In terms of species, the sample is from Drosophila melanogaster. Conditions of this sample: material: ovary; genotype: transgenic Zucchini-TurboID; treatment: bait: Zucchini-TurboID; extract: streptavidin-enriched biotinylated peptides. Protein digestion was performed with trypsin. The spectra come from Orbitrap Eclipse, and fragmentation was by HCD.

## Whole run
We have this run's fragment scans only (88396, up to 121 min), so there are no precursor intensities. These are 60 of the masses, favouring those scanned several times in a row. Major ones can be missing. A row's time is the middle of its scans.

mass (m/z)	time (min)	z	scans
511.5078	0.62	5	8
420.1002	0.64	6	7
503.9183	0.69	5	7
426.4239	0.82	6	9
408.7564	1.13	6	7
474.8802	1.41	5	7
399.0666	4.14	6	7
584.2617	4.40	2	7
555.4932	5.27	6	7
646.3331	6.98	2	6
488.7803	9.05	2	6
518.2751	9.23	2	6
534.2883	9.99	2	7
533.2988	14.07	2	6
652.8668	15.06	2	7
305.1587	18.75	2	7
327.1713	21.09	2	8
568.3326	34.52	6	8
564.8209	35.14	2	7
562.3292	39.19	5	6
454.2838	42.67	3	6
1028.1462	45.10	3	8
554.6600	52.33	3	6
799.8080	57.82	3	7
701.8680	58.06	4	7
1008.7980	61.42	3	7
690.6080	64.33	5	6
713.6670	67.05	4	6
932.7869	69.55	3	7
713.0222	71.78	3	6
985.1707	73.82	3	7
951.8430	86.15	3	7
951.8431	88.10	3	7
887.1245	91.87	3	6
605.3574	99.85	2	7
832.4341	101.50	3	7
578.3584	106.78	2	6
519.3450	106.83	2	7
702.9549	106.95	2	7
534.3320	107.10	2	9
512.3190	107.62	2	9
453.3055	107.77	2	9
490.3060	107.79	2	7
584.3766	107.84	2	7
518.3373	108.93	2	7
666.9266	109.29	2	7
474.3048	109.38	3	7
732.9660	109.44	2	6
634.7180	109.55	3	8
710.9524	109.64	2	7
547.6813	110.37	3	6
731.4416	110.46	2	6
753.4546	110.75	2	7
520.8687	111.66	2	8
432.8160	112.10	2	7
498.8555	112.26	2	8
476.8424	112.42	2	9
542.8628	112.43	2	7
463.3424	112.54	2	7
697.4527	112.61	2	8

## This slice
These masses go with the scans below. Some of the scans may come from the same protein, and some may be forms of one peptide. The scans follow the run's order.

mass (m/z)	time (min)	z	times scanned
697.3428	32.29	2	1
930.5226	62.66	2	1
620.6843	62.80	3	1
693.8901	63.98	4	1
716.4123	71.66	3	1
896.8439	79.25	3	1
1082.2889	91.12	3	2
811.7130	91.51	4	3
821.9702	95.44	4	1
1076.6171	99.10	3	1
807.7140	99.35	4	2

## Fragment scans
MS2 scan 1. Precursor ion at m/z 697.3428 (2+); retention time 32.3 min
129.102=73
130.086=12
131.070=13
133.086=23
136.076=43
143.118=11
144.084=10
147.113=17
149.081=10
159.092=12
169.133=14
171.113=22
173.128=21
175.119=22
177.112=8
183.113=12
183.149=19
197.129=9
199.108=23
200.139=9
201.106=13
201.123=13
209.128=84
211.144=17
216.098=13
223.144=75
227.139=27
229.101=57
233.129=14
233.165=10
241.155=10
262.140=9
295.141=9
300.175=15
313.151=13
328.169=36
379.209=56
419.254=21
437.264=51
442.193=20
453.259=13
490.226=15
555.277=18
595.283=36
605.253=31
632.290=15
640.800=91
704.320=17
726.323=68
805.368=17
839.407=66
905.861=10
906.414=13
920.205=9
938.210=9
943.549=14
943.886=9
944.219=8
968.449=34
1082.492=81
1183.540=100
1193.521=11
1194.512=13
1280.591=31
Peak identities:
- 175.12: y(1) +R
- 379.21: y(3) +GF
- 595.28: y(5) +TD
- 726.32: y(6) +M
- 839.41: y(7) +L
- 968.45: y(8) +E
- 1082.49: y(9) +N
- 1183.54: y(10) +T
- 1280.59: y(11) +P
- 640.80: y(11)(2+)
- 211.14: b(2) +IP
- 555.28: b(5) +TNE
- 632.29: y(11)-NH3(2+)
- 183.15: a(2)
- 295.14: PTN-H2O internal
- 313.15: PTN internal
- 442.19: PTNE internal
Interpretation: IPTNELMTDGFR
Chance of being right: 99%
Also possible: none
Protein: Cytochrome c oxidase subunit 2 (mt:CoII, P00408)

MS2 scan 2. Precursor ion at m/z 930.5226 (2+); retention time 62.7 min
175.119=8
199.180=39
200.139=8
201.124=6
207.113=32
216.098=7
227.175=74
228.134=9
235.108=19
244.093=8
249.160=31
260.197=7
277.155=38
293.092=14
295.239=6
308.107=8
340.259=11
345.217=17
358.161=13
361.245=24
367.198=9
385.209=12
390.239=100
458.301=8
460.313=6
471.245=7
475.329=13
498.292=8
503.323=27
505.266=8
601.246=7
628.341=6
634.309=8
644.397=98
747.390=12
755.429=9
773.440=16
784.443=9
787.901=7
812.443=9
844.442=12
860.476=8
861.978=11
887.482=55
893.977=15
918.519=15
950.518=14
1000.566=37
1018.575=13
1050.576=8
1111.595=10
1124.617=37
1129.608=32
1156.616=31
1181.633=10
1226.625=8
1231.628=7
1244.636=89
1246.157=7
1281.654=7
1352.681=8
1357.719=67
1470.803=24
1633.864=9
Peak identities:
- 260.20: y(2) +LK
- 361.25: y(3) +T
- 460.31: y(4) +V
- 644.40: y(6) +PS
- 773.44: y(7) +E
- 887.48: y(8) +N
- 1000.57: y(9) +I
- 1129.61: y(10) +E
- 1244.64: y(11) +D
- 1357.72: y(12) +L
- 1470.80: y(13) +L
- 1633.86: y(14) +Y
- 227.18: b(2) +LL
- 390.24: b(3) +Y
- 503.32: b(4) +L
- 860.48: b(7) +LDE
- 755.43: y(7)-H2O
- 1111.60: y(10)-H2O
- 1226.63: y(11)-H2O
- 199.18: a(2)
- 475.33: a(4)
- 200.14: IN-CO internal
- 201.12: VT internal
- 216.10: NE-CO internal
- 228.13: IN internal
- 244.09: NE internal
- 249.16: LY-CO internal
- 277.16: LY internal
- 358.16: LDE internal
- 385.21: PSVT internal
- 471.25: LLDE internal
- 498.29: PSVTL internal
- 505.27: YLLD internal
Interpretation: LLYLLDEINEPSVTLK
Chance of being right: 99%
Also possible: none
Protein: Cytochrome c oxidase subunit 2 (mt:CoII, P00408)

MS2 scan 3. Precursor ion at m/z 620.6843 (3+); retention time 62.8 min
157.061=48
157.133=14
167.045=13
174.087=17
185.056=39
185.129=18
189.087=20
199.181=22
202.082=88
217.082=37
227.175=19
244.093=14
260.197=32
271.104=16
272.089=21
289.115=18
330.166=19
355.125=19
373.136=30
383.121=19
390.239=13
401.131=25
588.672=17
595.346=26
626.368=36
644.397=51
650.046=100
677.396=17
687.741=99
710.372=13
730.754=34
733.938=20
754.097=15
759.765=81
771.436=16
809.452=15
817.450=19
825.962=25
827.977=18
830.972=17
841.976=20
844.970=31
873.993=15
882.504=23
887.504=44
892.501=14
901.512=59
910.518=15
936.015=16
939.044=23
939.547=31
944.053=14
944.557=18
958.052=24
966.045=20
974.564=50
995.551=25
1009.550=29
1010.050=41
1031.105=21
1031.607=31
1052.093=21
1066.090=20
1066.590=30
The same neutral mass as scan 2, at another charge and at about the same time. Shared peaks include scan 2's b(2), b(3), y(2) and y(6).
Peak identities:
- 260.20: y(2) +LK
- 644.40: y(6)
- 817.45: y(14)(2+)
- 873.99: y(15)(2+) +L
- 227.18: b(2) +LL
- 390.24: b(3) +Y
- 199.18: a(2)
Interpretation: LLYLLDEINEPSVTLK
Chance of being right: 90%
Also possible: none
Protein: Cytochrome c oxidase subunit 2 (mt:CoII, P00408)

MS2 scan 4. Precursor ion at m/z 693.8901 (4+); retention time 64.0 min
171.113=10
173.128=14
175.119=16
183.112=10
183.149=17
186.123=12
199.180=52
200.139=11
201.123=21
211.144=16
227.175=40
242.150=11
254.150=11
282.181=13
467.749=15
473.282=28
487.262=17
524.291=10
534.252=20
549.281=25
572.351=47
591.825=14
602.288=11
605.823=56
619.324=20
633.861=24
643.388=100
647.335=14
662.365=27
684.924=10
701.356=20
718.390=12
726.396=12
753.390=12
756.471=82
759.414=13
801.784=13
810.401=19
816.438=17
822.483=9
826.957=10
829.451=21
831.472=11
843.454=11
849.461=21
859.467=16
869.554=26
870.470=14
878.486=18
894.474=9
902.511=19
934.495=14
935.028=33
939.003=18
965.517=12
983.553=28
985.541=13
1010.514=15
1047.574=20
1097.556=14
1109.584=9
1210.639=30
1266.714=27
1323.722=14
Peak identities:
- 175.12: y(1) +R
- 487.26: y(5)
- 602.29: y(6) +D
- 701.36: y(7) +V
- 829.45: y(8) +K
- 985.54: y(10) +GV
- 1266.71: y(13) +PAL
- 633.86: y(13)(2+)
- 826.96: y(16)(2+) +WTV
- 870.47: y(17)(2+) +S
- 939.00: y(18)(2+) +H
- 816.44: y(24)(3+)
- 849.46: y(25)(3+) +V
- 227.18: b(2) +IL
- 199.18: a(2)
- 242.15: ALG internal
- 282.18: PAL internal
Interpretation: ILVTAADVIHSWTVPALGVKVDGTPGR
Chance of being right: 90%
Also possible: none
Protein: Cytochrome c oxidase subunit 2 (mt:CoII, P00408)
Probable second peptide in the scan: LPLNRPPGAMYLLAVVQAR, charge 3, m/z 693.73; its peaks: b(2) 211.14, y(4) 473.28, y(5) 572.35, y(6) 643.39, y(7) 756.47, y(8) 869.55, b(10) 1047.57, b(11) 1210.64, b(12) 1323.72

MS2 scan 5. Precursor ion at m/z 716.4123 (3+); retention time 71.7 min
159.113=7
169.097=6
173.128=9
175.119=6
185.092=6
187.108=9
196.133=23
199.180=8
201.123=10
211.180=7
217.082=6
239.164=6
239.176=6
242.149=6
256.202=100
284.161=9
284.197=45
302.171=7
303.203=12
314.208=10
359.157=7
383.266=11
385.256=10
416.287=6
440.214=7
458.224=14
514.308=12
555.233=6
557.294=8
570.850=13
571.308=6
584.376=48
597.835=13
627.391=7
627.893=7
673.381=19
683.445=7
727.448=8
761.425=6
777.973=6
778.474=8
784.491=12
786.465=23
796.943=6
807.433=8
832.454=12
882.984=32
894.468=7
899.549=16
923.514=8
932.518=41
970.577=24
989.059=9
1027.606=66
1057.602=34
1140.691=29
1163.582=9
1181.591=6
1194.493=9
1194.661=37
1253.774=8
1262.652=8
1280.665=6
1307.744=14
Peak identities:
- 303.20: y(3) +GVK
- 416.29: y(4) +L
- 584.38: y(6) +PA
- 683.45: y(7) +V
- 784.49: y(8) +T
- 970.58: y(9) +W
- 1057.60: y(10) +S
- 1194.66: y(11) +H
- 597.84: y(11)(2+)
- 1307.74: y(12) +I
- 761.43: y(14)(2+) +DV
- 796.94: y(15)(2+) +A
- 832.45: y(16)(2+) +A
- 882.98: y(17)(2+) +T
- 932.52: y(18)(2+) +V
- 989.06: y(19)(2+) +L
- 284.20: b(2) +(cam)-IL
- 383.27: b(3) +V
- 923.51: y(18)-H2O(2+)
- 256.20: a(2)
- 169.10: PA internal
- 173.13: VT-CO internal
- 201.12: VT internal
- 242.15: ALG internal
- 314.21: LVT internal
- 359.16: TAAD internal
Interpretation: (cam)-ILVTAADVIHSWTVPALGVK
Chance of being right: 70%
Also possible: something else, probability 30%
Protein: Cytochrome c oxidase subunit 2 (mt:CoII, P00408), if the peptide is right

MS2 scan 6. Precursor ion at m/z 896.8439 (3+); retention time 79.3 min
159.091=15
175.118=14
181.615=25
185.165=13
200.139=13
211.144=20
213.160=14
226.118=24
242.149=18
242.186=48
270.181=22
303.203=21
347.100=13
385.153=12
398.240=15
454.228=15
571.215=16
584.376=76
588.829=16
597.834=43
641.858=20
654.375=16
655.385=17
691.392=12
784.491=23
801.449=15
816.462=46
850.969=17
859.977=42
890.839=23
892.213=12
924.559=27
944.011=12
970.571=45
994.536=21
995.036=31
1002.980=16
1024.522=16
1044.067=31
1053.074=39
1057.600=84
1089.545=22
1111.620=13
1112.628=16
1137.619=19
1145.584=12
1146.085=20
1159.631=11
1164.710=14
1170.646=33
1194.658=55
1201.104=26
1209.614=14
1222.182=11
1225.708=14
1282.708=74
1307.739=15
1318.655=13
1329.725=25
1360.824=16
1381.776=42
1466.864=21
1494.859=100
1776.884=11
Peak identities:
- 303.20: y(3) +GVK
- 584.38: y(6) +PAL
- 784.49: y(8) +TV
- 970.57: y(9) +W
- 1057.60: y(10) +S
- 1194.66: y(11) +H
- 597.83: y(11)(2+)
- 1307.74: y(12) +I
- 654.38: y(12)(2+)
- 924.56: b(8)
- 1282.71: b(12)
- 641.86: b(12)(2+)
- 1381.78: b(13) +V
- 691.39: b(13)(2+)
- 1494.86: b(14) +I
- 816.46: b(15)(2+) +H
- 859.98: b(16)(2+) +S
- 1053.07: b(19)(2+) +WTV
- 1222.18: b(23)(2+)
- 588.83: y(11)-H2O(2+)
- 850.97: b(16)-H2O(2+)
- 944.01: b(17)-H2O(2+)
- 994.54: b(18)-H2O(2+)
- 995.04: b(18)-NH3(2+)
- 1044.07: b(19)-H2O(2+)
- 1466.86: a(14)
- 890.84: p-H2O(3+)
- 185.17: LV-CO internal
- 213.16: LV internal
- 242.15: QI internal
- 270.18: LGV internal
- 159.09: W immonium
Interpretation: NSQIRILVTAADVIHSWTVPALGVK
Chance of being right: 90%
Also possible: none
Protein: Cytochrome c oxidase subunit 2 (mt:CoII, P00408)

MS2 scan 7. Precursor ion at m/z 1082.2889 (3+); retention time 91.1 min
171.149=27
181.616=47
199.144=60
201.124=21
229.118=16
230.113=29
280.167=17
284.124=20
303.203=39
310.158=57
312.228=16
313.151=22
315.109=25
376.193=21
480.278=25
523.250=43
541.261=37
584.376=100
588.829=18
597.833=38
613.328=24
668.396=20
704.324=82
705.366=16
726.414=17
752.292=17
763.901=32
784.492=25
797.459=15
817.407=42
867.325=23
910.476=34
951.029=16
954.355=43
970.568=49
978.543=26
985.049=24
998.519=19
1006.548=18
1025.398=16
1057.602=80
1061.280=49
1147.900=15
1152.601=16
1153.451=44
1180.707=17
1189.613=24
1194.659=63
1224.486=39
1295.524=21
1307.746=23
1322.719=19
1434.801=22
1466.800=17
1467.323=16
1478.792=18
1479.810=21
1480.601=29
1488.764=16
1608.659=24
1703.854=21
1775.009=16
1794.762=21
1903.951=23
Peak identities:
- 303.20: y(3) +GVK
- 584.38: y(6) +PAL
- 784.49: y(8) +TV
- 970.57: y(9) +W
- 1057.60: y(10) +S
- 1194.66: y(11) +H
- 597.83: y(11)(2+)
- 1307.75: y(12) +I
- 1466.80: y(27)(2+)
- 199.14: b(2) +VV
- 312.23: b(3) +L
- 588.83: y(11)-H2O(2+)
- 1434.80: y(27)-CH4SO(2+)
- 171.15: a(2)
Interpretation: VVLPM(ox)NSQIRILVTAADVIHSWTVPALGVK at M+1
Chance of being right: 90%
Also possible: none
Protein: Cytochrome c oxidase subunit 2 (mt:CoII, P00408)

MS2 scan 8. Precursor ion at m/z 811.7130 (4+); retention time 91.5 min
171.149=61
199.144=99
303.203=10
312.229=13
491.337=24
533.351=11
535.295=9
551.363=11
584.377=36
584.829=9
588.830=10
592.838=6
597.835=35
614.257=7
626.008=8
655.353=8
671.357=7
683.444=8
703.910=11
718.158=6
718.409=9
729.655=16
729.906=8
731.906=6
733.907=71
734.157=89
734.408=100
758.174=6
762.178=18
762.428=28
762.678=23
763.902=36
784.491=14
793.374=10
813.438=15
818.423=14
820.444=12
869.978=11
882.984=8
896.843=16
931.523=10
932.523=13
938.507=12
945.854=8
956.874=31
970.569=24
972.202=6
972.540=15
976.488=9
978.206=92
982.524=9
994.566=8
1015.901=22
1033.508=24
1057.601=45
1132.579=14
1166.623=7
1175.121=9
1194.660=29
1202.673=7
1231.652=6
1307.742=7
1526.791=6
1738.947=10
Relative to scan 6, the neutral mass is about 555.31 Da heavier. Recurring here: scan 6's y(3), y(6), y(8), y(9), y(10), y(11), y(11)(2+) and y(12).
Peak identities:
- 303.20: y(3) +GVK
- 584.38: y(6) +PAL
- 683.44: y(7) +V
- 784.49: y(8) +T
- 970.57: y(9) +W
- 1057.60: y(10) +S
- 1194.66: y(11) +H
- 597.84: y(11)(2+)
- 1307.74: y(12) +I
- 703.91: y(13)(2+) +V
- 882.98: y(17)(2+)
- 932.52: y(18)(2+) +V
- 896.84: y(25)(3+)
- 945.85: y(26)(3+) +M(ox)
- 978.21: y(27)(3+) +P
- 733.91: y(27)(4+)
- 1015.90: y(28)(3+) +L
- 762.18: y(28)(4+)
- 199.14: b(2) +VV
- 312.23: b(3) +L
- 588.83: y(11)-H2O(2+)
- 171.15: a(2)
- 734.16: y(27)(4+)+i
- 734.41: y(27)(4+)+2i
- 762.43: y(28)(4+)+i
- 762.68: y(28)(4+)+2i
Interpretation: VVLPM(ox)NSQIRILVTAADVIHSWTVPALGVK
Chance of being right: 99%
Also possible: none
Protein: Cytochrome c oxidase subunit 2 (mt:CoII, P00408)

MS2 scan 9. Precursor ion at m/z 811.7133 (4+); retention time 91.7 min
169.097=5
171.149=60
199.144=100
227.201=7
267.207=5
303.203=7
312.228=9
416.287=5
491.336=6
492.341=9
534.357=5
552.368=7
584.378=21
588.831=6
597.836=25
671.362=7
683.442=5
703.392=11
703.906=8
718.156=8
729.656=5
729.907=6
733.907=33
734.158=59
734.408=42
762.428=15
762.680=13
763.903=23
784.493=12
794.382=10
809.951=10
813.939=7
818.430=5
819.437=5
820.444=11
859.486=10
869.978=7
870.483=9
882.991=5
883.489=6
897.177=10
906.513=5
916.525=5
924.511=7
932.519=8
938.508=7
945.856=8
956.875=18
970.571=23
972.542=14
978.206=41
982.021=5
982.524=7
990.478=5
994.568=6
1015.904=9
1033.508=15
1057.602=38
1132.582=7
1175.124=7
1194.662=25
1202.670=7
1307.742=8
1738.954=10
Same precursor as scan 8 and at about the same time. Shared peaks include that scan's y(12), y(13)(2+), y(17)(2+), y(18)(2+), y(26)(3+), y(27)(3+), y(27)(4+) and y(28)(3+).
Peak identities:
- 303.20: y(3) +GVK
- 416.29: y(4) +L
- 584.38: y(6) +PA
- 683.44: y(7) +V
- 784.49: y(8) +T
- 970.57: y(9) +W
- 1057.60: y(10) +S
- 1194.66: y(11) +H
- 597.84: y(11)(2+)
- 1307.74: y(12) +I
- 703.91: y(13)(2+) +V
- 882.99: y(17)(2+)
- 932.52: y(18)(2+) +V
- 945.86: y(26)(3+)
- 978.21: y(27)(3+) +P
- 733.91: y(27)(4+)
- 1015.90: y(28)(3+) +L
- 199.14: b(2) +VV
- 312.23: b(3) +L
- 588.83: y(11)-H2O(2+)
- 171.15: a(2)
- 169.10: PA internal
- 734.16: y(27)(4+)+i
- 734.41: y(27)(4+)+2i
- 883.49: y(17)(2+)+i
Interpretation: VVLPM(ox)NSQIRILVTAADVIHSWTVPALGVK
Chance of being right: 99%
Also possible: none
Protein: Cytochrome c oxidase subunit 2 (mt:CoII, P00408)

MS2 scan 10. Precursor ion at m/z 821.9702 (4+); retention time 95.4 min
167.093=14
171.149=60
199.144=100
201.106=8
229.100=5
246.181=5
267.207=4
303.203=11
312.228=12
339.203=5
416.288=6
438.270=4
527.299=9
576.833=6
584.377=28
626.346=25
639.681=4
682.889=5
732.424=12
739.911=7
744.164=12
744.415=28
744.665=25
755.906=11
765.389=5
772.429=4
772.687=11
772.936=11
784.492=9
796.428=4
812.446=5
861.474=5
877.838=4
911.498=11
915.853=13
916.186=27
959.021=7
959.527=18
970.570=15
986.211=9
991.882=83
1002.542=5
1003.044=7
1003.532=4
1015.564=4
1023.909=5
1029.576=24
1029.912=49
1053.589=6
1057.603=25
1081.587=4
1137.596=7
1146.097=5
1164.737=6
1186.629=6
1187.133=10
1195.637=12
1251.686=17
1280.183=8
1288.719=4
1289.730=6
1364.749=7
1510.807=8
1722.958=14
Against scan 9, this peptide measures about 41.03 Da heavier. The peaks in common include that scan's b(2), b(3), y(3), y(4), y(6), y(8), y(9) and y(10). Shifted by that mass, divided by the ion's charge: that scan's y(26)(3+) to 959.53, y(27)(3+) to 991.88, y(27)(4+) to 744.16, y(28)(3+) to 1029.58.
Peak identities:
- 246.18: y(2) +VK
- 303.20: y(3) +G
- 416.29: y(4) +L
- 584.38: y(6) +PA
- 784.49: y(8) +TV
- 970.57: y(9) +W
- 1057.60: y(10) +S
- 1251.69: y(11) +H(cam)
- 626.35: y(11)(2+)
- 682.89: y(12)(2+) +I
- 732.42: y(13)(2+) +V
- 911.50: y(17)(2+)
- 877.84: y(24)(3+)
- 915.85: y(25)(3+) +N
- 959.53: y(26)(3+) +M
- 991.88: y(27)(3+) +P
- 744.16: y(27)(4+)
- 1029.58: y(28)(3+) +L
- 199.14: b(2) +VV
- 312.23: b(3) +L
- 772.43: b(21)(3+)
- 171.15: a(2)
- 201.11: PM-CO internal
- 229.10: PM internal
- 339.20: PALG internal
- 438.27: PALGV internal
- 744.42: y(27)(4+)+i
- 744.67: y(27)(4+)+2i
- 916.19: y(25)(3+)+i
- 1029.91: y(28)(3+)+i
Interpretation: VVLPMNSQIRILVTAADVIH(cam)SWTVPALGVK
Chance of being right: 90%
Also possible: none
Protein: Cytochrome c oxidase subunit 2 (mt:CoII, P00408)

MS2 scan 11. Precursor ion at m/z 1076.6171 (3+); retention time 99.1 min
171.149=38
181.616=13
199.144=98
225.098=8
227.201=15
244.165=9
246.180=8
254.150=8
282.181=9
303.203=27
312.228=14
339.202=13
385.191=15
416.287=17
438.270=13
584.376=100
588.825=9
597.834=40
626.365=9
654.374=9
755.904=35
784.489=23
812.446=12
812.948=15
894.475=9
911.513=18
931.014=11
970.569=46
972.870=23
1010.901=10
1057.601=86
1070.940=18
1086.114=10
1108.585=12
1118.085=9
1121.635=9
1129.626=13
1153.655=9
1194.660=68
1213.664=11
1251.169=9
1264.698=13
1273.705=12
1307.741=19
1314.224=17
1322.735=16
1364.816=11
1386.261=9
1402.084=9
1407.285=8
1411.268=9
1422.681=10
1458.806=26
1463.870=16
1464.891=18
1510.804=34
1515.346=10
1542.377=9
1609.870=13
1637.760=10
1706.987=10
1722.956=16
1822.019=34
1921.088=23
Relative to scan 10, the neutral mass is about 57.02 Da lighter. Shared peaks include scan 10's b(3), y(2), y(3), y(4), y(6), y(8), y(9) and y(10). Shifted by that mass, divided by the ion's charge: scan 10's y(11) to 1194.66, y(11)(2+) to 597.83, y(27)(3+) to 972.87.
Peak identities:
- 246.18: y(2) +VK
- 303.20: y(3) +G
- 416.29: y(4) +L
- 244.17: y(5)(2+) +A
- 584.38: y(6) +P
- 784.49: y(8) +TV
- 970.57: y(9) +W
- 1057.60: y(10) +S
- 1194.66: y(11) +H
- 597.83: y(11)(2+)
- 1307.74: y(12) +I
- 1458.81: y(27)(2+)
- 972.87: y(27)(3+)
- 1515.35: y(28)(2+) +L
- 199.14: b(2) +VV
- 312.23: b(3) +L
- 626.37: b(11)(2+)
- 1364.82: b(12) +L
- 1463.87: b(13) +V
- 1706.99: b(16) +TAA
- 1822.02: b(17) +D
- 911.51: b(17)(2+)
- 1921.09: b(18) +V
- 1086.11: b(20)(2+) +IH
- 1129.63: b(21)(2+) +S
- 1322.74: b(24)(2+) +WTV
- 588.83: y(11)-H2O(2+)
- 1213.66: b(22)-H2O(2+)
- 1314.22: b(24)-NH3(2+)
- 171.15: a(2)
- 1070.94: p-NH3(3+)
- 225.10: HS internal
- 282.18: PAL internal
- 339.20: PALG internal
- 438.27: PALGV internal
Interpretation: VVLPMNSQIRILVTAADVIHSWTVPALGVK
Chance of being right: 99%
Also possible: none
Protein: Cytochrome c oxidase subunit 2 (mt:CoII, P00408)

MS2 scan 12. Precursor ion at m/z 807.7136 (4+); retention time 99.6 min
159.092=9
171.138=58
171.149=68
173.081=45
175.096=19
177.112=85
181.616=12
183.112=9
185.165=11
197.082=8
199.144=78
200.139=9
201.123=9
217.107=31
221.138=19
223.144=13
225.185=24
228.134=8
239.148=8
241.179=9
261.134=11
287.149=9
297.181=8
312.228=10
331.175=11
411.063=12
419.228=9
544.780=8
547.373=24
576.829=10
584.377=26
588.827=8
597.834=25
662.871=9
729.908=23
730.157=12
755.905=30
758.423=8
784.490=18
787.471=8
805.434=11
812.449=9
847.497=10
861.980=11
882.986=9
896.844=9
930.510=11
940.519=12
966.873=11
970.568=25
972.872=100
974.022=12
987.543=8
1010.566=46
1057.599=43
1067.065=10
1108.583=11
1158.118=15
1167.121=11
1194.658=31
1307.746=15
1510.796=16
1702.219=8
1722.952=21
The same neutral mass as scan 11, in a different charge state. The peaks in common include scan 11's y(6), y(8), y(9), y(10), y(11), y(11)(2+), y(12) and y(27)(3+).
Peak identities:
- 584.38: y(6)
- 784.49: y(8) +TV
- 970.57: y(9) +W
- 1057.60: y(10) +S
- 1194.66: y(11) +H
- 597.83: y(11)(2+)
- 1307.75: y(12) +I
- 882.99: y(17)(2+)
- 896.84: y(25)(3+)
- 940.52: y(26)(3+) +M
- 972.87: y(27)(3+) +P
- 729.91: y(27)(4+)
- 1010.57: y(28)(3+) +L
- 199.14: b(2) +VV
- 312.23: b(3) +L
- 588.83: y(11)-H2O(2+)
- 171.15: a(2)
- 183.11: VT-H2O internal
- 201.12: VT internal
- 159.09: W immonium
- 730.16: y(27)(4+)+i
Interpretation: VVLPMNSQIRILVTAADVIHSWTVPALGVK
Chance of being right: 90%
Also possible: none
Protein: Cytochrome c oxidase subunit 2 (mt:CoII, P00408)

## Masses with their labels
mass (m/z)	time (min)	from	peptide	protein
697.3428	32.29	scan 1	IPTNELMTDGFR	mt:CoII
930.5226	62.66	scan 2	LLYLLDEINEPSVTLK	mt:CoII
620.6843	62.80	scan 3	LLYLLDEINEPSVTLK	mt:CoII
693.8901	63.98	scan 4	ILVTAADVIHSWTVPALGVKVDGTPGR	mt:CoII
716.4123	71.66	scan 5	(cam)-ILVTAADVIHSWTVPALGVK (uncertain)	mt:CoII, if the peptide is right
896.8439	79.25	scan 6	NSQIRILVTAADVIHSWTVPALGVK	mt:CoII
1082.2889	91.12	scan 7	VVLPM(ox)NSQIRILVTAADVIHSWTVPALGVK at M+1	mt:CoII
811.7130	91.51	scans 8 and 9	VVLPM(ox)NSQIRILVTAADVIHSWTVPALGVK	mt:CoII
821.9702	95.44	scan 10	VVLPMNSQIRILVTAADVIH(cam)SWTVPALGVK	mt:CoII
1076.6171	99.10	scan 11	VVLPMNSQIRILVTAADVIHSWTVPALGVK	mt:CoII
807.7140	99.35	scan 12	VVLPMNSQIRILVTAADVIHSWTVPALGVK	mt:CoII

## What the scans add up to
- Scans 1, 2, 3, 4, 6, 7, 8, 9, 10, 11 and 12: 5 peptides of Cytochrome c oxidase subunit 2 (mt:CoII, P00408). These scans cover residues 83-98, 123-134 and 142-178 of its 228 residues. Scan 5 may belong here too.